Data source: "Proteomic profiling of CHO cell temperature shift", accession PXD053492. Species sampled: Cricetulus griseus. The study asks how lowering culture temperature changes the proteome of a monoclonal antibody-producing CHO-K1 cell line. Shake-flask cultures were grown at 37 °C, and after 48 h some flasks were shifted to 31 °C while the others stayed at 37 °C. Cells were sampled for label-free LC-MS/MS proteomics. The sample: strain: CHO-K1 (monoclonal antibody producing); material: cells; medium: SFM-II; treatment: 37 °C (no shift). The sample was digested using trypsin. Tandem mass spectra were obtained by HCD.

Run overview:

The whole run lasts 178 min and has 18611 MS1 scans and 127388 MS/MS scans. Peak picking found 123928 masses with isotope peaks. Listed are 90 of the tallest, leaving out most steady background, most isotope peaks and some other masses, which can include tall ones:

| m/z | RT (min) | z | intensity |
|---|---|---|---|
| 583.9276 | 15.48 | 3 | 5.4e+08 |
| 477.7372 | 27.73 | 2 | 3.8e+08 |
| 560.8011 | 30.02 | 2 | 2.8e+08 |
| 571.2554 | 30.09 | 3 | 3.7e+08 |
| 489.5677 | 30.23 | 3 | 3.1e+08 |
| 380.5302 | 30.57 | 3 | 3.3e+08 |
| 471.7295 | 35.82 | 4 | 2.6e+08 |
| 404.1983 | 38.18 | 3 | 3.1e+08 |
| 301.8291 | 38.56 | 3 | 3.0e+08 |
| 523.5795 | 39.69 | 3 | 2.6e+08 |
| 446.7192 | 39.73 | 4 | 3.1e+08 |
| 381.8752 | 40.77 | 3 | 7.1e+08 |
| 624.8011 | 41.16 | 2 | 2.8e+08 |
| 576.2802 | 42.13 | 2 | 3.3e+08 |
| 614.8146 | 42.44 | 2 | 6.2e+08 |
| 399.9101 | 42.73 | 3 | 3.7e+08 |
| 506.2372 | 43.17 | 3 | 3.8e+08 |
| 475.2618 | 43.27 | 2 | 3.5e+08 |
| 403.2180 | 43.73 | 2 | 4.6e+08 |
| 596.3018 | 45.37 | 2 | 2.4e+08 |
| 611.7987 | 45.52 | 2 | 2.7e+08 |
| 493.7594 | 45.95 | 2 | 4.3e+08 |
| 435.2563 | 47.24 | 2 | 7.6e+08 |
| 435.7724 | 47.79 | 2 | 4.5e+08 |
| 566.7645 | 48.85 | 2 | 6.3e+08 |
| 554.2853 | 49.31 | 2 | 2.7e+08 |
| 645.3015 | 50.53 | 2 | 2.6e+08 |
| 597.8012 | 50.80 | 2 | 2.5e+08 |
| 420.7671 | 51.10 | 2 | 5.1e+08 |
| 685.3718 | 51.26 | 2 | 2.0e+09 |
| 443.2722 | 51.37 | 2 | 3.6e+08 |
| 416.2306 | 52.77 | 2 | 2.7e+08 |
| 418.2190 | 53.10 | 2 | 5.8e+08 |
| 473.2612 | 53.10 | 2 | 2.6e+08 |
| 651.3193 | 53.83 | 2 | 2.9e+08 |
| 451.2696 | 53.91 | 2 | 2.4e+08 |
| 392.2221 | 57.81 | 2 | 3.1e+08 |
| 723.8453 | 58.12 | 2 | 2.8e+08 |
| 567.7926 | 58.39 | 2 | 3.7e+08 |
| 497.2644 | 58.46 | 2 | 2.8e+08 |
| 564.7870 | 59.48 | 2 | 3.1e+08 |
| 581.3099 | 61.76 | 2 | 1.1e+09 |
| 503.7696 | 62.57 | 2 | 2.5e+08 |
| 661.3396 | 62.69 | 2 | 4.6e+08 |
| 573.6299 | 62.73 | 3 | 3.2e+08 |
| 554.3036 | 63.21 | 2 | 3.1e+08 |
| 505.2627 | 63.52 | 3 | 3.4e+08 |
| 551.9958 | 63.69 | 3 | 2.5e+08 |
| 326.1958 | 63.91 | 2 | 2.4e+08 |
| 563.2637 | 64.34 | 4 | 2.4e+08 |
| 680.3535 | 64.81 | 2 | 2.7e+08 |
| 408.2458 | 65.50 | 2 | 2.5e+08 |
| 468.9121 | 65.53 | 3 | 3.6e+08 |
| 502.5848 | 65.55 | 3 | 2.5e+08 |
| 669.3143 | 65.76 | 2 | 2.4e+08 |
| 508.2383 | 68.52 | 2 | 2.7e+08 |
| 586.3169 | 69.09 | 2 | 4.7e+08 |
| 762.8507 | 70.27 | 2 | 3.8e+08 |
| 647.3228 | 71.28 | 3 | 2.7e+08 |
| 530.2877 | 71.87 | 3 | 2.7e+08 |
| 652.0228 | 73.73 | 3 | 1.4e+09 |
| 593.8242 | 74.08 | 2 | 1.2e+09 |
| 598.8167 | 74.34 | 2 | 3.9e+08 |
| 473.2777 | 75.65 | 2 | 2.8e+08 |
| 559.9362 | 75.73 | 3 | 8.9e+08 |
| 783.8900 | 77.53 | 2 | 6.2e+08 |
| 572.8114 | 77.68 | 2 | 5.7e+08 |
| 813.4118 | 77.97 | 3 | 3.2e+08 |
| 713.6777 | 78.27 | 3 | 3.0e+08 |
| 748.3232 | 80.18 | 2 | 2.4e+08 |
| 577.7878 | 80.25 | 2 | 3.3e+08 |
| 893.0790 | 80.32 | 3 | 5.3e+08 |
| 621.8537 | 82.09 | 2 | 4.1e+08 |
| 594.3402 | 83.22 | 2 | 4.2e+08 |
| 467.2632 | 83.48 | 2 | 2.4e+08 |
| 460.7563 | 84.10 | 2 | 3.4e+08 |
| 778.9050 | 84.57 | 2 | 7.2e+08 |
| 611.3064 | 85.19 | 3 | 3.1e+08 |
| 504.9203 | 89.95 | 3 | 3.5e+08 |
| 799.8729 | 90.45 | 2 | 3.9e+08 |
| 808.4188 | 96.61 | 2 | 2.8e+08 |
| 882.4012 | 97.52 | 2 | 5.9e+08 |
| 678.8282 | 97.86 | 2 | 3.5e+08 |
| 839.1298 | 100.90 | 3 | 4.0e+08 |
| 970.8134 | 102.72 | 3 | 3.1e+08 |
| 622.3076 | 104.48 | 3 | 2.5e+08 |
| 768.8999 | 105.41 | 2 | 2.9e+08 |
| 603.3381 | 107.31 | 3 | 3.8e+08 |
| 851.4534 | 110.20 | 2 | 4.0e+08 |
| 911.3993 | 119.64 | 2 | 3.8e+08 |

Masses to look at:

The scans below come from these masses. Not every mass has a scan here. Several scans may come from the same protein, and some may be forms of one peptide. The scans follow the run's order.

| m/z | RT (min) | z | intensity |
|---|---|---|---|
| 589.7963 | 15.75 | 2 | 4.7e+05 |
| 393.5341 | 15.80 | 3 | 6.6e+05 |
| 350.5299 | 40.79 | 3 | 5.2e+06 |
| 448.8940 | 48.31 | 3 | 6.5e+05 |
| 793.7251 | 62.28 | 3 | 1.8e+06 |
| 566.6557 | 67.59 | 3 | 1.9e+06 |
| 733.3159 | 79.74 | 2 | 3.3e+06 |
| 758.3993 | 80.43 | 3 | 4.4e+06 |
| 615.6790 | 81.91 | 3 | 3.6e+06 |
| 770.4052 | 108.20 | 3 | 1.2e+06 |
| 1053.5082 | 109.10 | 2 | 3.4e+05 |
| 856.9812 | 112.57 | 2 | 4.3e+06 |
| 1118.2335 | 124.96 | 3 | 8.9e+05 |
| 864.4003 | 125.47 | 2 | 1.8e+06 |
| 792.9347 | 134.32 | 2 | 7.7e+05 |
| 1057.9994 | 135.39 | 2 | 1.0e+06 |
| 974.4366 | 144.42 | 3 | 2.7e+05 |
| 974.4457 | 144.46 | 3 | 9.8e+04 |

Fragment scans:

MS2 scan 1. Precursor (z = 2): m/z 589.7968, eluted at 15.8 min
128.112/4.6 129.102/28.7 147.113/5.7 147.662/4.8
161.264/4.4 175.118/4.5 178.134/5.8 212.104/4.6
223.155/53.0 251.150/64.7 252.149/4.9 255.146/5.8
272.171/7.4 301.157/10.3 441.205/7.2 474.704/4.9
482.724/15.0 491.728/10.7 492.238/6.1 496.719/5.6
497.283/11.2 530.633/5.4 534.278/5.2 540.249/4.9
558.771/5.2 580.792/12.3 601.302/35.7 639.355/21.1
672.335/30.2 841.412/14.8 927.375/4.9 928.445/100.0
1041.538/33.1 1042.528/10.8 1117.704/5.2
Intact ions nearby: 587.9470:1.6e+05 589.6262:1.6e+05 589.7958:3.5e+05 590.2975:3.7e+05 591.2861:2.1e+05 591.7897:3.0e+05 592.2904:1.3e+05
Sequence: HLSSDAAPQPR, very high, 99%
From: E3 ubiquitin-protein ligase UBR4 isoform X2 (Ubr4, A0A9J7FF48)
Interpreted peaks: [(175.118, "y1"), (223.155, "a2"), (251.150, "b2"), (255.146, "y2-NH3"), (272.171, "y2"), (497.283, "y4"), (580.792, "p-H2O++"), (639.355, "y6"), (841.412, "y8"), (928.445, "y9"), (1041.538, "y10")]

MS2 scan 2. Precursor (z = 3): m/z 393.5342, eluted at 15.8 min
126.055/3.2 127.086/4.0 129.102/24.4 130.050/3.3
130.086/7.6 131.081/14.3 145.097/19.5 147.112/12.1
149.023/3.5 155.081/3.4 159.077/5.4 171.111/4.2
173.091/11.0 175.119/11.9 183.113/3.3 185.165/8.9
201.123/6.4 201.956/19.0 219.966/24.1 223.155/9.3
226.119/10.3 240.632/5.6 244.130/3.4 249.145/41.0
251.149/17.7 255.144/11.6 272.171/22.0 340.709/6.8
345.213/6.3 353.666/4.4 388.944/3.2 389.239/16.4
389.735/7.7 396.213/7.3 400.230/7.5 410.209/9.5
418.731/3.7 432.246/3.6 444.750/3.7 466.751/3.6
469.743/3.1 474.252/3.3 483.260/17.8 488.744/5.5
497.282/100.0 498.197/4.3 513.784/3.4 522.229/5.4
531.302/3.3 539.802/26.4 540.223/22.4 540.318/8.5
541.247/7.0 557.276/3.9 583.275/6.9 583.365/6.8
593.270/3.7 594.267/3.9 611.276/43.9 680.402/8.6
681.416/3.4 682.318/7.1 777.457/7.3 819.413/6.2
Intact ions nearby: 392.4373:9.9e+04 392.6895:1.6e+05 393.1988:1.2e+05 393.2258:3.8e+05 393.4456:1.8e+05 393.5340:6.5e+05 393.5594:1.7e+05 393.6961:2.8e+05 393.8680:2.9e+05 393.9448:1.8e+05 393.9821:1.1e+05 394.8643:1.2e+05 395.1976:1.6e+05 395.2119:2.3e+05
The same neutral mass as scan 1, at another charge and at about the same time. Shared peaks include scan 1's b2, y1, y2 and y4.
Sequence: HLSSDAAPQPR, very high, 99%
From: E3 ubiquitin-protein ligase UBR4 isoform X2 (Ubr4, A0A9J7FF48)
Interpreted peaks: [(175.119, "y1"), (183.113, "LS-H2O internal"), (201.123, "LS internal"), (223.155, "a2"), (226.119, "PQ internal"), (240.632, "y4-NH3++"), (249.145, "y4++"), (251.149, "b2"), (255.144, "y2-NH3"), (272.171, "y2"), (400.230, "y3"), (497.282, "y4"), (522.229, "b5-H2O"), (593.270, "b6-H2O"), (611.276, "b6"), (682.318, "b7")]

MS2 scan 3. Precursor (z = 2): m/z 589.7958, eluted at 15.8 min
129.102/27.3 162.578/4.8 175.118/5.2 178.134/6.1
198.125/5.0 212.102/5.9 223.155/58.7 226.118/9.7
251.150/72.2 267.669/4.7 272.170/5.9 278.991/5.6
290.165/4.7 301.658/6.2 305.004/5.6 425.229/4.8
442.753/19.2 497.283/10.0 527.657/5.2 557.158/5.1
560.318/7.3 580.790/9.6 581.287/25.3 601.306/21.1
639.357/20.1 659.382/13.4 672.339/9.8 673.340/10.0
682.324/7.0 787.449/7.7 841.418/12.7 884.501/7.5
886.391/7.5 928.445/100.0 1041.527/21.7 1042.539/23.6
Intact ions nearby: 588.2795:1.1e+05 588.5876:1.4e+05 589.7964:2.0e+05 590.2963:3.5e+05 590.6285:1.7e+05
Same precursor as scan 1 and at about the same time. Shared peaks include scan 1's b2, y1, y2, y4, y6, y8, y9 and y10.
Sequence: HLSSDAAPQPR, very high, 99%
From: E3 ubiquitin-protein ligase UBR4 isoform X2 (Ubr4, A0A9J7FF48)
Interpreted peaks: [(175.118, "y1"), (198.125, "PQ-CO internal"), (223.155, "a2"), (226.118, "PQ internal"), (251.150, "b2"), (272.170, "y2"), (497.283, "y4"), (580.790, "p-H2O++"), (581.287, "p-NH3++"), (639.357, "y6"), (682.324, "b7"), (841.418, "y8"), (928.445, "y9"), (1041.527, "y10"), (1042.539, "y10 M+1")]

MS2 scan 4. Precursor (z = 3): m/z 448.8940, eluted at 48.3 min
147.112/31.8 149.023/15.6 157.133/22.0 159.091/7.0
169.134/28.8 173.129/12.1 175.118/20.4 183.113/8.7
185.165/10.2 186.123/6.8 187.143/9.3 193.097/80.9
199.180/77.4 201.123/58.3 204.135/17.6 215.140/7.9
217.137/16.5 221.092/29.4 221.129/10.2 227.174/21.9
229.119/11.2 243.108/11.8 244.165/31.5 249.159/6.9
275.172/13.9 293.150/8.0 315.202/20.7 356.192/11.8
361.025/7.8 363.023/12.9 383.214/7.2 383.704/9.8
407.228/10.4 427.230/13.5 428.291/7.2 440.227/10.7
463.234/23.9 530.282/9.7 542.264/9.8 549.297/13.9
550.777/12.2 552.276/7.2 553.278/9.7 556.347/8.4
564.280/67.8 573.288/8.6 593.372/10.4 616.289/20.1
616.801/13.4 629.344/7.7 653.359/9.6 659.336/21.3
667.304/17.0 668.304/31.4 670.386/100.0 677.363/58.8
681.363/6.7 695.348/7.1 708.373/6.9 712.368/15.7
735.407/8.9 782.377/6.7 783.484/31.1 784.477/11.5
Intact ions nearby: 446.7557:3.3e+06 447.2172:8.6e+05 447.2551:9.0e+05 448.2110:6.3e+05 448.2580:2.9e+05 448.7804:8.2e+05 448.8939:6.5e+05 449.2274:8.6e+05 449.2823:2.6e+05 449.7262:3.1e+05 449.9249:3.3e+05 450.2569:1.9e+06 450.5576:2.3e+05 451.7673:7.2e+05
Sequence: LMNNHQFELAK, high, 95%
From: UDP-N-acetylglucosamine transferase subunit ALG13 (Alg13, A0A9J7KDB4)
Interpreted peaks: [(147.112, "y1"), (201.123, "y2-NH3"), (217.137, "a2"), (542.264, "y9-NH3++"), (550.777, "y9++"), (564.280, "b9++"), (616.289, "y10++"), (735.407, "y6")]

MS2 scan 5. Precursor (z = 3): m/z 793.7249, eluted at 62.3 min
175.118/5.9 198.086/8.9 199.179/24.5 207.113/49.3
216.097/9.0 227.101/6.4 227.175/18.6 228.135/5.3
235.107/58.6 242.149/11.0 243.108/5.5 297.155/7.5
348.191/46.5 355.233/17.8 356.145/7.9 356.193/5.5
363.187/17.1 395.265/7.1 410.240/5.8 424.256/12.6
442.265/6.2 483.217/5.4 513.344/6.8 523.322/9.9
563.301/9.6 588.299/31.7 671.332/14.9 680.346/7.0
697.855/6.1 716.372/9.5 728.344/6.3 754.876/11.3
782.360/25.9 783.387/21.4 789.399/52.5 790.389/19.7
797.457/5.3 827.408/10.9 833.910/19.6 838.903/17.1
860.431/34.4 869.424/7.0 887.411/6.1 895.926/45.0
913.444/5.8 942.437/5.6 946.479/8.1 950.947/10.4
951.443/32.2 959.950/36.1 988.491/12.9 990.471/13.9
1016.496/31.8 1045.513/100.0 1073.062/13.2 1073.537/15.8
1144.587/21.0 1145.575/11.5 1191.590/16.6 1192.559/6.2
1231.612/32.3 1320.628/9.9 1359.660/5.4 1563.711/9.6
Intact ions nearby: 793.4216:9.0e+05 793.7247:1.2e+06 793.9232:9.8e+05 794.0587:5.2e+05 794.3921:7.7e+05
Sequence: AYLLQNLNEEGSTTEKPSQEK, very high, 99%
From: E3 ubiquitin-protein ligase UBR4 isoform X2 (Ubr4, A0A9J7FF48)
Interpreted peaks: [(198.086, "SQ-H2O internal"), (207.113, "a2"), (216.097, "SQ internal"), (228.135, "NL internal"), (235.107, "b2"), (242.149, "LQ internal"), (243.108, "QN internal"), (348.191, "b3"), (356.193, "LQN internal"), (588.299, "y5"), (782.360, "y14++"), (838.903, "y15++"), (887.411, "y16-NH3++"), (895.926, "y16++"), (946.479, "y8"), (950.947, "y17-H2O++"), (951.443, "y17-NH3++"), (959.950, "y17++"), (988.491, "b18++"), (1016.496, "y18++"), (1191.590, "y11"), (1320.628, "y12"), (1563.711, "y14")]
Likely also present: LLQSVGQAPESISEK, charge 2, m/z 793.42; its peaks: b2 227.175, b3 355.233, y3 363.187, b4 442.265, y5 563.301, y7 789.399, b8 797.457, y8 860.431, y10 1045.513, y11 1144.587, y12 1231.612

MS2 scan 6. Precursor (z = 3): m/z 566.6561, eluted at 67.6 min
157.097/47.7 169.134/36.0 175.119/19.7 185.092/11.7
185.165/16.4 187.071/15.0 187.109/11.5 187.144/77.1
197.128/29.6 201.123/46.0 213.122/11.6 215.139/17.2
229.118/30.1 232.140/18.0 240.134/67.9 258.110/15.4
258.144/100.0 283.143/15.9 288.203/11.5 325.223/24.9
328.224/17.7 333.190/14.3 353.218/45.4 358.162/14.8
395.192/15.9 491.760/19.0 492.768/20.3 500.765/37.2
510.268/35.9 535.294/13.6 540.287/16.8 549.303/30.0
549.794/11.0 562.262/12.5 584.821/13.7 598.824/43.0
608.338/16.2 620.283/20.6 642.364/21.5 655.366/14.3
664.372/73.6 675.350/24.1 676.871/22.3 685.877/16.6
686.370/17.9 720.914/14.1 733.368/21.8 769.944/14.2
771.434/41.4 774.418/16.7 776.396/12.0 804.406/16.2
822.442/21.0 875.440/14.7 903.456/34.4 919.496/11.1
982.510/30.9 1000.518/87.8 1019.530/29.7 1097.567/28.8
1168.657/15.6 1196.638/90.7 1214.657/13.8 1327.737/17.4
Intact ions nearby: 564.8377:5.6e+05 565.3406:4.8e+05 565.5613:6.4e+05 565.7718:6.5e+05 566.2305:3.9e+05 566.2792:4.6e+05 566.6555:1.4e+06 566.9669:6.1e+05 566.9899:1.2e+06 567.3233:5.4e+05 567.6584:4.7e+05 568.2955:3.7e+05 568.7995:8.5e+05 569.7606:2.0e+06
Sequence: GVTIPYRPKPSSSPVI, high, 90%
From: Poly(RC)-binding protein 2 (I79_014816, G3HV39)
Interpreted peaks: [(157.097, "b2"), (240.134, "b3-H2O"), (258.144, "b3"), (328.224, "y3"), (353.218, "b4-H2O"), (642.364, "b12++"), (655.366, "y12-H2O++"), (664.372, "y12++"), (676.871, "b13-H2O++"), (685.877, "b13++"), (686.370, "y7"), (720.914, "y13++"), (771.434, "y14++"), (1327.737, "y12")]

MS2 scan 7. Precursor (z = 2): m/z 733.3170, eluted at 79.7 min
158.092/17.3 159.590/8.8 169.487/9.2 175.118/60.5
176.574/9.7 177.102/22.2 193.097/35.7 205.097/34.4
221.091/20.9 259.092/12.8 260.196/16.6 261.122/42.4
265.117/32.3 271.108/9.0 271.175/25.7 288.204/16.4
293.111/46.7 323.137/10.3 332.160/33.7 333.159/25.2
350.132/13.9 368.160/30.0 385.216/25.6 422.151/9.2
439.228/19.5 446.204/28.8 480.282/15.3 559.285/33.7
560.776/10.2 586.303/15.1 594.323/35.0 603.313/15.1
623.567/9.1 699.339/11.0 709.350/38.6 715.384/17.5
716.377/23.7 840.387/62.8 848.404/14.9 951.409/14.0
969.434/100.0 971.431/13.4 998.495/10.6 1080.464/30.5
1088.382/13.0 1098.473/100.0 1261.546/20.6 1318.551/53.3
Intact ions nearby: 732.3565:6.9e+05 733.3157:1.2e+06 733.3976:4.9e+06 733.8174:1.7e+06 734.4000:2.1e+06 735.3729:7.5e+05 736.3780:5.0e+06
Sequence: FGYEEMDNGYLK, very high, 99%
From: Acyl-coenzyme A oxidase (Acox1, A0A8C2MAW5)
Interpreted peaks: [(177.102, "a2"), (193.097, "GY-CO internal"), (205.097, "b2"), (221.091, "GY internal"), (259.092, "EE internal"), (260.196, "y2"), (265.117, "YE-CO internal"), (293.111, "YE internal"), (350.132, "GYE internal"), (368.160, "b3"), (480.282, "y4"), (594.323, "y5"), (709.350, "y6"), (840.387, "y7"), (951.409, "y8-H2O"), (969.434, "y8"), (1080.464, "y9-H2O"), (1098.473, "y9"), (1261.546, "y10"), (1318.551, "y11")]

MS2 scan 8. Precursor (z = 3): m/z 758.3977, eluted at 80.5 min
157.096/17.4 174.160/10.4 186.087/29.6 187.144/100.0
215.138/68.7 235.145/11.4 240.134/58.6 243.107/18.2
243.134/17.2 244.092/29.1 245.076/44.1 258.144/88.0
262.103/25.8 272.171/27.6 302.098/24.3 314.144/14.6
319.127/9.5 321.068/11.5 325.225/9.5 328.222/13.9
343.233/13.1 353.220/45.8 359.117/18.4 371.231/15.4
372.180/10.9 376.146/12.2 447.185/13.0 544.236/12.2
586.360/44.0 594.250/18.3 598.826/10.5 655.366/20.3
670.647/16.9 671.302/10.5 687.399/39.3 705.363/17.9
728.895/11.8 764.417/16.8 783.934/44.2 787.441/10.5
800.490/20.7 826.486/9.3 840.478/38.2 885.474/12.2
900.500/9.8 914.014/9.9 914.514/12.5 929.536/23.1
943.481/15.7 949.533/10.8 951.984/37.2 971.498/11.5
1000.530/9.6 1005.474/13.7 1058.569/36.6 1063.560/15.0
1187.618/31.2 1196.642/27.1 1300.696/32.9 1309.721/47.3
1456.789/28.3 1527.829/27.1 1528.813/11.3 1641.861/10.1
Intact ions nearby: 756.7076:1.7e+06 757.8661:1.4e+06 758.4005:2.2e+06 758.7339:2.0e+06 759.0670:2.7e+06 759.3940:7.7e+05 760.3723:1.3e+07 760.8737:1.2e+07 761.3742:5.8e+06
Against scan 6, the neutral mass is about 575.22 Da heavier. Recurring here: scan 6's b2 and b3. Shifted by that mass, divided by the ion's charge: scan 6's y12++ to 951.984 (y18++ here).
Sequence: GVTIPYRPKPSSSPVIFAGGQD, high, 90%
From: Poly(RC)-binding protein 2 (I79_014816, G3HV39)
Interpreted peaks: [(157.096, "b2"), (186.087, "AGG internal"), (240.134, "b3-H2O"), (243.107, "GGQ internal"), (244.092, "y2-H2O"), (245.076, "y2-NH3"), (258.144, "b3"), (262.103, "y2"), (302.098, "y3-NH3"), (314.144, "AGGQ internal"), (319.127, "y3"), (343.233, "a4"), (353.220, "b4-H2O"), (359.117, "y4-NH3"), (371.231, "b4"), (376.146, "y4"), (447.185, "y5"), (594.250, "y6"), (783.934, "b15++"), (787.441, "b7"), (840.478, "b16++"), (914.014, "b17++"), (914.514, "b17++ M+1"), (943.481, "y18-NH3++"), (949.533, "b18++"), (951.984, "y18++")]

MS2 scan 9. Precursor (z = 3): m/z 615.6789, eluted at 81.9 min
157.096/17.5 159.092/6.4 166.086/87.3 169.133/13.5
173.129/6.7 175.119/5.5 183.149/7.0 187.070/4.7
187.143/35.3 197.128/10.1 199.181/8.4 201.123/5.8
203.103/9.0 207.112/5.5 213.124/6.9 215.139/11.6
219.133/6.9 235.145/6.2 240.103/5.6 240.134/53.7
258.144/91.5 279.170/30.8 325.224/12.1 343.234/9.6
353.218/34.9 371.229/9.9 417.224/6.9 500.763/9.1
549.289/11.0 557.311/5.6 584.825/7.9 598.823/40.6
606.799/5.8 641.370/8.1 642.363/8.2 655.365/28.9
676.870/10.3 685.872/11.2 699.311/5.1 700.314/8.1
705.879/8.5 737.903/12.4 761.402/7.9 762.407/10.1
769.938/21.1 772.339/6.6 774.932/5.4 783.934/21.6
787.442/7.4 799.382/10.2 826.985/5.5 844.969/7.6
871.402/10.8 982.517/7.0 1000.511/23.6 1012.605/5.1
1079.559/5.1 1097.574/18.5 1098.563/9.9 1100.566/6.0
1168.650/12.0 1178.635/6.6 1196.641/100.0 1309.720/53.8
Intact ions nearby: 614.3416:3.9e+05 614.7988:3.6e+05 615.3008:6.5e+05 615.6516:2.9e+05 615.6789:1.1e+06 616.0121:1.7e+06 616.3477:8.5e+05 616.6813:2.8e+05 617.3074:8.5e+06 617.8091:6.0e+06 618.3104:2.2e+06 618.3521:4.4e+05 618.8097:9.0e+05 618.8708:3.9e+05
Against scan 6, this peptide measures about 147.07 Da heavier. Shared peaks include that scan's b2, b3, b12++ and b13++. Shifted by that mass, divided by the ion's charge: scan 6's y12++ to 737.903 (y13++ here), y14++ to 844.969 (y15++ here).
Sequence: GVTIPYRPKPSSSPVIF, very high, 99%
From: Poly(RC)-binding protein 2 (I79_014816, G3HV39)
Interpreted peaks: [(157.096, "b2"), (166.086, "y1"), (240.134, "b3-H2O"), (258.144, "b3"), (279.170, "y2"), (343.234, "a4"), (353.218, "b4-H2O"), (371.229, "b4"), (417.224, "PYR internal"), (642.363, "b12++"), (676.870, "b13-H2O++"), (685.872, "b13++"), (737.903, "y13++"), (774.932, "b15-H2O++"), (783.934, "b15++"), (787.442, "b7"), (844.969, "y15++")]

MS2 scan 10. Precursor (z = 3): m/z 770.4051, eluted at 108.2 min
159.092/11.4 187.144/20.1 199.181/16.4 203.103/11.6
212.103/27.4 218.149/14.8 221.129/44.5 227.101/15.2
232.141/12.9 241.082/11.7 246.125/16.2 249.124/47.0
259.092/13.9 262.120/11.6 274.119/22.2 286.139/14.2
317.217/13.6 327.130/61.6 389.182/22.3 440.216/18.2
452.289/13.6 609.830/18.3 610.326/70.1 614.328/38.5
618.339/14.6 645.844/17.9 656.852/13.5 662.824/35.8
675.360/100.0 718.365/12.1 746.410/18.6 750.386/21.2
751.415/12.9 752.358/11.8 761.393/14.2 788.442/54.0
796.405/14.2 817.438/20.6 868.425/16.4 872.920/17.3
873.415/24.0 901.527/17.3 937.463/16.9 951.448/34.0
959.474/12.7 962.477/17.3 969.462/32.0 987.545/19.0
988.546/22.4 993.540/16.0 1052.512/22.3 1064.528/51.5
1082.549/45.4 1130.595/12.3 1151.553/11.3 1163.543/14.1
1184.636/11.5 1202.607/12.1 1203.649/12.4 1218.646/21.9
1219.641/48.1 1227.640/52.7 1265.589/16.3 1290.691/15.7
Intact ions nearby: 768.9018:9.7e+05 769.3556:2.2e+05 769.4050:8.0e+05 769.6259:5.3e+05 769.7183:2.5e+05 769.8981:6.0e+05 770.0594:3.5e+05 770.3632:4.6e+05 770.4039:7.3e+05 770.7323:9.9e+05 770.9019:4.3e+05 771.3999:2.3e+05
Sequence: AQTTSHELTIPNDLIGC[Carbamidomethyl]IIGR, high, 90%
From: Poly(RC)-binding protein 2 (I79_014816, G3HV39)
Interpreted peaks: [(232.141, "y2"), (327.130, "PND internal"), (440.216, "IPND internal"), (614.328, "y11++"), (618.339, "y5"), (675.360, "y6"), (788.442, "y7"), (868.425, "b8"), (901.527, "y8"), (951.448, "b9-H2O"), (969.462, "b9"), (1064.528, "b10-H2O"), (1082.549, "b10"), (1130.595, "y10"), (1227.640, "y11")]

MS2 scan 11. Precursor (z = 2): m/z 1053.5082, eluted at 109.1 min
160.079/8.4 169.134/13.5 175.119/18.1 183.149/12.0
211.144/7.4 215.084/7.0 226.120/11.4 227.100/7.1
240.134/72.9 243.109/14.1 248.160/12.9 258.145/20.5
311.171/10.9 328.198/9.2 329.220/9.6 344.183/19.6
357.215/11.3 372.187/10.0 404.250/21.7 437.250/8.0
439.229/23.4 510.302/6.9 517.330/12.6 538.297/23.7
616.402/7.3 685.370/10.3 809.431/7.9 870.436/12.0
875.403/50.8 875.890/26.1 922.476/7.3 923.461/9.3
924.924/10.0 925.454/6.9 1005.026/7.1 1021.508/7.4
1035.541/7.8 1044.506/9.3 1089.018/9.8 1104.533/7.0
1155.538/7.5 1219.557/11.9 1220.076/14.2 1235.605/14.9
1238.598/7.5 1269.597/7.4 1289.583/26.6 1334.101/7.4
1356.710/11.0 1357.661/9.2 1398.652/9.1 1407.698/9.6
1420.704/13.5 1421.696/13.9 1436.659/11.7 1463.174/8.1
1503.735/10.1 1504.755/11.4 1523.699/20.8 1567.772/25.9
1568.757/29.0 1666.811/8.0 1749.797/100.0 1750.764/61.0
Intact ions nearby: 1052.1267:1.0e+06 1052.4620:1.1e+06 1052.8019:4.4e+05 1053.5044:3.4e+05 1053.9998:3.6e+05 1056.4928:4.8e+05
Sequence: GTVVPESFSSDSFTLDVYR, high, 90%
From: UDP-N-acetylglucosamine transferase subunit ALG13 (Alg13, A0A9J7KDB4)
Interpreted peaks: [(175.119, "y1"), (240.134, "b3-H2O"), (258.145, "b3"), (329.220, "a4"), (357.215, "b4"), (437.250, "y3"), (875.403, "y15++"), (924.924, "y16++"), (1044.506, "p-H2O++"), (1289.583, "y11"), (1436.659, "y12"), (1523.699, "y13"), (1749.797, "y15")]

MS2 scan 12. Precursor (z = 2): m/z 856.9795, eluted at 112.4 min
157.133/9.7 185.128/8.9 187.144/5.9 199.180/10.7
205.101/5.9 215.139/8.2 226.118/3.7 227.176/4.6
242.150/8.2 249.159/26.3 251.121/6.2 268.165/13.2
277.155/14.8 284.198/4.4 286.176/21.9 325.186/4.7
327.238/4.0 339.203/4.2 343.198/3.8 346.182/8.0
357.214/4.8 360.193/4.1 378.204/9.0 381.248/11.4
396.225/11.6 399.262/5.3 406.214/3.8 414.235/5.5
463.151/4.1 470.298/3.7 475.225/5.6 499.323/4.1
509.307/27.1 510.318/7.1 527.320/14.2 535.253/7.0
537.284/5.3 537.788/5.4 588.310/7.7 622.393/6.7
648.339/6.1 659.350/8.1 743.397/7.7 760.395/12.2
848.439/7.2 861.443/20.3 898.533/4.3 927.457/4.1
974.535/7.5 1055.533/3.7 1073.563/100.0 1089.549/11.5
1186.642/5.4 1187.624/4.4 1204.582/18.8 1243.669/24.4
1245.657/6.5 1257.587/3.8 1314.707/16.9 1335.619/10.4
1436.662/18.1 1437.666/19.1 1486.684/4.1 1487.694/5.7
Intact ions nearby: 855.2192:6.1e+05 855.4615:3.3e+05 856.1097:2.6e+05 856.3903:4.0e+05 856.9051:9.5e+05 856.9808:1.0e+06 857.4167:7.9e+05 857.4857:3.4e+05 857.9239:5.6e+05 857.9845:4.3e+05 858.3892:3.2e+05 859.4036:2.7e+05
Sequence: AITIAGIPQSIIEC[Carbamidomethyl]VK, high, 85% or AITIAGIPQSLIEC[Carbamidomethyl]VK, very low, 15%
These differ only by I and L, which have the same mass.
From: Poly(RC)-binding protein 2 (I79_014816, G3HV39)
Interpreted peaks under the best match: [(157.133, "a2"), (185.128, "b2"), (187.144, "IT-CO internal"), (199.180, "II-CO internal"), (215.139, "IT internal"), (226.118, "PQ internal"), (227.176, "II internal"), (242.150, "IAG internal"), (268.165, "b3-H2O"), (286.176, "b3"), (339.203, "IPQ internal"), (343.198, "TIAG internal"), (381.248, "b4-H2O"), (396.225, "GIPQ internal"), (399.262, "b4"), (406.214, "y3"), (470.298, "b5"), (499.323, "a6"), (509.307, "b6-H2O"), (527.320, "b6"), (535.253, "y4"), (537.284, "y9++"), (537.788, "y9++ M+1"), (622.393, "b7-H2O"), (648.339, "y5"), (848.439, "y7"), (1073.563, "y9"), (1186.642, "y10"), (1243.669, "y11"), (1314.707, "y12")]
Likely also present: YLTMDDLTTALEGNR, charge 2, m/z 856.91; its peaks: b2 277.155, y3 346.182, b3 378.204, y4 475.225, y5 588.310, y6 659.350, y7 760.395, y8 861.443, y10 1089.549, y11 1204.582, y12 1335.619, y13 1436.662

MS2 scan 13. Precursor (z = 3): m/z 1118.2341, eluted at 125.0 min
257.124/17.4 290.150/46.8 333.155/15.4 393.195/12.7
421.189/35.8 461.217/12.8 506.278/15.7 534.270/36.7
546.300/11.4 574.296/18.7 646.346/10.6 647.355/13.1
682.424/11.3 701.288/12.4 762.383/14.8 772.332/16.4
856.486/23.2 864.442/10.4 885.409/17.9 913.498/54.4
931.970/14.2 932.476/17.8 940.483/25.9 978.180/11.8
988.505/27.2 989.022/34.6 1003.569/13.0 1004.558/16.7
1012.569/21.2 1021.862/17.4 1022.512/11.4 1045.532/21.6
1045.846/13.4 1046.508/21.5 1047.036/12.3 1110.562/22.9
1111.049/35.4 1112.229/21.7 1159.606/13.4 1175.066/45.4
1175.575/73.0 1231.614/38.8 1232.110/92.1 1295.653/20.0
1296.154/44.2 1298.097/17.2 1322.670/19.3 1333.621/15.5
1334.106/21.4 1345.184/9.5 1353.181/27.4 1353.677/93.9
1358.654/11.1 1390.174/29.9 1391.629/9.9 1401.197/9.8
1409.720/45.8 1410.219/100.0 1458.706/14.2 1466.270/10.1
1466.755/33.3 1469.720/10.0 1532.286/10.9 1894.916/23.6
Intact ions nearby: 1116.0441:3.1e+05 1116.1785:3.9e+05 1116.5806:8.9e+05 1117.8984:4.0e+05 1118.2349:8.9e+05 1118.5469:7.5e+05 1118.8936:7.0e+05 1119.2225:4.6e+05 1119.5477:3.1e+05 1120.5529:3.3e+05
Sequence: AFAMIIDKLEEDISSSMTN[Deamidated]STAASRPPVTLR, low, 60% or AFAMIIDKLEEDISSSMTNSTAASRPPVTLR as its M+1 isotope, very low, 5%
The extra dalton could be deamidation or an isotope peak.
From: Poly(RC)-binding protein 2 (I79_014816, G3HV39), if the peptide is right
Interpreted peaks under the best match: [(290.150, "b3"), (393.195, "a4"), (421.189, "b4"), (506.278, "a5"), (534.270, "b5"), (647.355, "b6"), (682.424, "y6"), (762.383, "b7"), (932.476, "y18++"), (989.022, "y19++"), (1003.569, "b9"), (1045.532, "y29+++"), (1046.508, "y20++"), (1111.049, "y21++"), (1112.229, "p-H2O+++"), (1175.575, "y22++"), (1232.110, "y23++"), (1296.154, "y24++"), (1353.677, "y25++"), (1358.654, "b12-H2O"), (1401.197, "y26-H2O++"), (1410.219, "y26++"), (1466.755, "y27++"), (1532.286, "y28++")]

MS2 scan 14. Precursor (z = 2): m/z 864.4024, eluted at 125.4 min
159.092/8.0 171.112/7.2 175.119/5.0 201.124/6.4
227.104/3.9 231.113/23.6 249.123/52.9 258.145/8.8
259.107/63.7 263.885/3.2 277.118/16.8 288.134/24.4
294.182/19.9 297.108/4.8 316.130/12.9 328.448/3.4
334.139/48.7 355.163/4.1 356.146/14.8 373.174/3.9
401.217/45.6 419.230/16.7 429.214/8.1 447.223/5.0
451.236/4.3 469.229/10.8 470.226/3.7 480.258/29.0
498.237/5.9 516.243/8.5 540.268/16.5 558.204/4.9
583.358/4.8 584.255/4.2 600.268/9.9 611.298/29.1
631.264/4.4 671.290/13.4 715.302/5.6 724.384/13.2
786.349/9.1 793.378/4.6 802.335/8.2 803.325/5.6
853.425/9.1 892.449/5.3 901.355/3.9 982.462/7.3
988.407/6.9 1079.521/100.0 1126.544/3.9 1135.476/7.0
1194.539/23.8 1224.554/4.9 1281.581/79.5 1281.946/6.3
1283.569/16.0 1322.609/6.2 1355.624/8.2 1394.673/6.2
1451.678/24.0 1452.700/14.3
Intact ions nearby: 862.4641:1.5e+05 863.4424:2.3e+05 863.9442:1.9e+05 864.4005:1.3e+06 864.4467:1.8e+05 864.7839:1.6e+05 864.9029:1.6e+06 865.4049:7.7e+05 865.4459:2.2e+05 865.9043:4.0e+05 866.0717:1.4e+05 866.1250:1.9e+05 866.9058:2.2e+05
Sequence: EFGISDPEEIMWFK, very high, 99%
From: Acyl-coenzyme A oxidase (Acox1, A0A8C2MAW5)
Interpreted peaks: [(159.092, "Imm-W"), (171.112, "GI internal"), (201.124, "IS internal"), (227.104, "PE internal"), (249.123, "a2"), (258.145, "GIS internal"), (259.107, "b2-H2O"), (277.118, "b2"), (294.182, "y2"), (316.130, "b3-H2O"), (334.139, "b3"), (356.146, "PEE internal"), (373.174, "GISD internal"), (419.230, "a4"), (429.214, "b4-H2O"), (447.223, "b4"), (469.229, "PEEI internal"), (480.258, "y3"), (516.243, "b5-H2O"), (540.268, "y8++"), (600.268, "PEEIM internal"), (611.298, "y4"), (631.264, "b6-H2O"), (724.384, "y5"), (786.349, "PEEIMW internal"), (853.425, "y6"), (982.462, "y7"), (1079.521, "y8"), (1194.539, "y9"), (1281.581, "y10"), (1394.673, "y11"), (1451.678, "y12")]

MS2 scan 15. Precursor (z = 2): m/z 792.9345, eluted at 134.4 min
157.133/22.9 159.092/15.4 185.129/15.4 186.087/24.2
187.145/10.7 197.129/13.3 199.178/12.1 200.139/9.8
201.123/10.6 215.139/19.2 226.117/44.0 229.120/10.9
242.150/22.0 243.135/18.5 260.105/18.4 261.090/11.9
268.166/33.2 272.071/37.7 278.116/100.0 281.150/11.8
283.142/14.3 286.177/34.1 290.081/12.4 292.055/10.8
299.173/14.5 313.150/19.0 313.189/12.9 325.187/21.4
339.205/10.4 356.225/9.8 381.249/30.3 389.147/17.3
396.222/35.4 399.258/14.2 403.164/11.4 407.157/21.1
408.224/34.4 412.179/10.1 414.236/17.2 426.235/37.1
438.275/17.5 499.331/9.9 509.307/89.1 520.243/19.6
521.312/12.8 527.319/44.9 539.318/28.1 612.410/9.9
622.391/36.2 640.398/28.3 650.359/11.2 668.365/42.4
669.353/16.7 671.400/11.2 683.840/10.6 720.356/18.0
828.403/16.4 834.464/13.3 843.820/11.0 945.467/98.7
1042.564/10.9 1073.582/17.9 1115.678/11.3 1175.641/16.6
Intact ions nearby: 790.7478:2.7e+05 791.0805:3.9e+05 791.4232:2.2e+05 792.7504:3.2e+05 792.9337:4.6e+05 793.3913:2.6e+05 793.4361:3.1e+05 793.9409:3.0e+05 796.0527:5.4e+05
Against scan 12, this peptide measures about 128.09 Da lighter. Shared peaks include that scan's b2, b3, b4 and b6. Moved by the same mass: scan 12's y3 to 278.116 (y2 here), y4 to 407.157 (y3 here), y5 to 520.243 (y4 here), y7 to 720.356 (y6 here), y9 to 945.467 (y8 here).
Sequence: AITIAGIPQSIIEC[Carbamidomethyl]V, moderate, 75% or AITIAGIPQSLIEC[Carbamidomethyl]V, very low, 25%
These differ only by I and L, which have the same mass.
From: Poly(RC)-binding protein 2 (I79_014816, G3HV39)
Interpreted peaks under the best match: [(157.133, "a2"), (185.129, "b2"), (187.145, "IT-CO internal"), (197.129, "IT-H2O internal"), (201.123, "SI internal"), (215.139, "IT internal"), (226.117, "PQ internal"), (242.150, "IAG internal"), (243.135, "IE internal"), (260.105, "y2-H2O"), (268.166, "b3-H2O"), (272.071, "EC[Carbamidomethyl]-H2O internal"), (278.116, "y2"), (286.177, "b3"), (290.081, "EC[Carbamidomethyl] internal"), (313.150, "PQS internal"), (381.249, "b4-H2O"), (389.147, "y3-H2O"), (396.222, "GIPQ internal"), (399.258, "b4"), (403.164, "IEC[Carbamidomethyl] internal"), (407.157, "y3"), (426.235, "IPQS internal"), (509.307, "b6-H2O"), (520.243, "y4"), (527.319, "b6"), (539.318, "PQSII internal"), (612.410, "a7"), (622.391, "b7-H2O"), (640.398, "b7"), (720.356, "y6"), (945.467, "y8")]

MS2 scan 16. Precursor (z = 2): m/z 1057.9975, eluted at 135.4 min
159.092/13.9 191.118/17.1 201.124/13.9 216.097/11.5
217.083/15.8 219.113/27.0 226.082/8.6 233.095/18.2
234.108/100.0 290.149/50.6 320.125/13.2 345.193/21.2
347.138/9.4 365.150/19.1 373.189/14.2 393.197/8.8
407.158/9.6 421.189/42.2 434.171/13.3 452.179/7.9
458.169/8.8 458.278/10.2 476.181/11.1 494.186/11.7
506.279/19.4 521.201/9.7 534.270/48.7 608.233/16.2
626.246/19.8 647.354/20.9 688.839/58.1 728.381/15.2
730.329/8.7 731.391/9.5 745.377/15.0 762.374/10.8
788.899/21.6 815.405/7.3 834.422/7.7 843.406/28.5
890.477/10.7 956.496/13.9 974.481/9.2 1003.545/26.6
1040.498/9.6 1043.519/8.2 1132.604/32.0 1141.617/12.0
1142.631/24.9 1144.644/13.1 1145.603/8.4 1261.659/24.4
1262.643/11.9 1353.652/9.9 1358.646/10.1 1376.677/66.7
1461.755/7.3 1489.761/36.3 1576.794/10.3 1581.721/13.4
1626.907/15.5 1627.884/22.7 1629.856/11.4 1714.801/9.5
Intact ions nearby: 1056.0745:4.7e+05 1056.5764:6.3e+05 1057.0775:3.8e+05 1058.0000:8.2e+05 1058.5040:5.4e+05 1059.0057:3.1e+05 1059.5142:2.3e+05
Sequence: AFAMIIDKLEEDISSSMTN, very high, 99%
From: Poly(RC)-binding protein 2 (I79_014816, G3HV39)
Interpreted peaks: [(191.118, "a2"), (201.124, "IS internal"), (216.097, "y2-H2O"), (217.083, "y2-NH3"), (219.113, "b2"), (233.095, "MT internal"), (234.108, "y2"), (290.149, "b3"), (320.125, "SMT internal"), (347.138, "y3-H2O"), (365.150, "y3"), (393.197, "a4"), (407.158, "SSMT internal"), (421.189, "b4"), (434.171, "y4-H2O"), (452.179, "y4"), (506.279, "a5"), (521.201, "y5-H2O"), (534.270, "b5"), (608.233, "y6-H2O"), (626.246, "y6"), (647.354, "b6"), (688.839, "b12++"), (745.377, "b13++"), (762.374, "b7"), (788.899, "b14++"), (890.477, "b8"), (1003.545, "b9"), (1132.604, "b10"), (1261.659, "b11"), (1358.646, "b12-H2O"), (1376.677, "b12"), (1461.755, "a13"), (1489.761, "b13"), (1576.794, "b14"), (1581.721, "y14")]

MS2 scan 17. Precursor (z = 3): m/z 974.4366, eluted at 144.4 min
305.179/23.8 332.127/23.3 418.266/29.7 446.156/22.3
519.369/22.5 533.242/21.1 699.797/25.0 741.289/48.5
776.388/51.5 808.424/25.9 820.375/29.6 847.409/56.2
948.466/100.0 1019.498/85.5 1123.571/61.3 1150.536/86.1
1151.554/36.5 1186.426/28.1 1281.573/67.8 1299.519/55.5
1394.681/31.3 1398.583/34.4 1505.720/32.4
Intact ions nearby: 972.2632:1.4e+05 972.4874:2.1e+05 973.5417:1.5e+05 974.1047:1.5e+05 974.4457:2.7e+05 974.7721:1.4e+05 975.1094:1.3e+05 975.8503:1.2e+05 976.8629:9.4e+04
Sequence: AMEDFFSDGGELVQIMMATANEDLSAK as its M+1 isotope, very high, 98%
From: E3 ubiquitin-protein ligase UBR4 isoform X2 (Ubr4, A0A9J7FF48)
Interpreted peaks: [(305.179, "y3"), (332.127, "b3"), (418.266, "y4"), (741.289, "b6"), (776.388, "y7"), (847.409, "y8"), (948.466, "y9"), (1019.498, "y10"), (1150.536, "y11"), (1186.426, "b11"), (1281.573, "y12"), (1299.519, "b12"), (1394.681, "y13"), (1398.583, "b13"), (1505.720, "y14-NH3")]

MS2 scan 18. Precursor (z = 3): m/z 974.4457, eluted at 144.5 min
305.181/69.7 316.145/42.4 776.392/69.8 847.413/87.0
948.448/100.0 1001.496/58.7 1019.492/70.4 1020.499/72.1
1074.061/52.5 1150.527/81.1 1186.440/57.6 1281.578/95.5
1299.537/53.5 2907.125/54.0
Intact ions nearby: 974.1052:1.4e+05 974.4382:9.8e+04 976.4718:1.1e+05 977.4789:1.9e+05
Sequence: AMEDFFSDGGELVQIMMATANEDLSAK as its M+1 isotope, high, 90%
From: E3 ubiquitin-protein ligase UBR4 isoform X2 (Ubr4, A0A9J7FF48)
Interpreted peaks: [(305.181, "y3"), (776.392, "y7"), (847.413, "y8"), (948.448, "y9"), (1001.496, "y10-H2O"), (1019.492, "y10"), (1020.499, "y10 M+1"), (1150.527, "y11"), (1186.440, "b11"), (1281.578, "y12"), (1299.537, "b12")]

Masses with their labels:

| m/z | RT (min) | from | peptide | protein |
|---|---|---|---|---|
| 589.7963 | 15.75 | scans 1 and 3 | HLSSDAAPQPR | Ubr4 |
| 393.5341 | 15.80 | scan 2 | HLSSDAAPQPR | Ubr4 |
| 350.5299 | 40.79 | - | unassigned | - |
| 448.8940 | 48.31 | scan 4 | LMNNHQFELAK | Alg13 |
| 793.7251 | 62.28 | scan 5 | AYLLQNLNEEGSTTEKPSQEK | Ubr4 |
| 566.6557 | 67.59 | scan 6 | GVTIPYRPKPSSSPVI | Poly(RC)-binding protein 2 (G3HV39) |
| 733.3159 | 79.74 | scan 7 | FGYEEMDNGYLK | Acox1 |
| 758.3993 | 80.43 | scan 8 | GVTIPYRPKPSSSPVIFAGGQD | Poly(RC)-binding protein 2 (G3HV39) |
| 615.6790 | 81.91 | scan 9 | GVTIPYRPKPSSSPVIF | Poly(RC)-binding protein 2 (G3HV39) |
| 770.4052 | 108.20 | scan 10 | AQTTSHELTIPNDLIGC[Carbamidomethyl]IIGR | Poly(RC)-binding protein 2 (G3HV39) |
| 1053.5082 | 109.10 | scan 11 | GTVVPESFSSDSFTLDVYR | Alg13 |
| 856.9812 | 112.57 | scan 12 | AITIAGIPQSIIEC[Carbamidomethyl]VK | Poly(RC)-binding protein 2 (G3HV39) |
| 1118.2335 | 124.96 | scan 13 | AFAMIIDKLEEDISSSMTN[Deamidated]STAASRPPVTLR (uncertain) | Poly(RC)-binding protein 2 (G3HV39), if the peptide is right |
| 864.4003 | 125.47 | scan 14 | EFGISDPEEIMWFK | Acox1 |
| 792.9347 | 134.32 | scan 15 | AITIAGIPQSIIEC[Carbamidomethyl]V (I or L uncertain) | Poly(RC)-binding protein 2 (G3HV39) |
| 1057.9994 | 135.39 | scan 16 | AFAMIIDKLEEDISSSMTN | Poly(RC)-binding protein 2 (G3HV39) |
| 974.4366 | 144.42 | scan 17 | AMEDFFSDGGELVQIMMATANEDLSAK as its M+1 isotope | Ubr4 |
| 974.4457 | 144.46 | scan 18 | AMEDFFSDGGELVQIMMATANEDLSAK as its M+1 isotope | Ubr4 |

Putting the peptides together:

- Scans 1, 2, 3, 5, 17 and 18: 3 peptides of E3 ubiquitin-protein ligase UBR4 isoform X2 (Ubr4, A0A9J7FF48). These scans cover residues 921-931, 1174-1194 and 1396-1422 of its 5233 residues.
- Scans 4 and 11: 2 peptides of UDP-N-acetylglucosamine transferase subunit ALG13 (Alg13, A0A9J7KDB4). These scans cover residues 44-62 and 104-114 of its 954 residues.
- Scans 6, 8, 9, 10, 12, 15 and 16: 7 peptides of Poly(RC)-binding protein 2 (I79_014816, G3HV39). These scans cover residues 71-89, 145-160, 173-194 and 282-302 of its 362 residues. Scan 13 may belong here too.
- Scans 7 and 14: 2 peptides of Acyl-coenzyme A oxidase (Acox1, A0A8C2MAW5). These scans cover residues 76-89 and 230-241 of its 661 residues.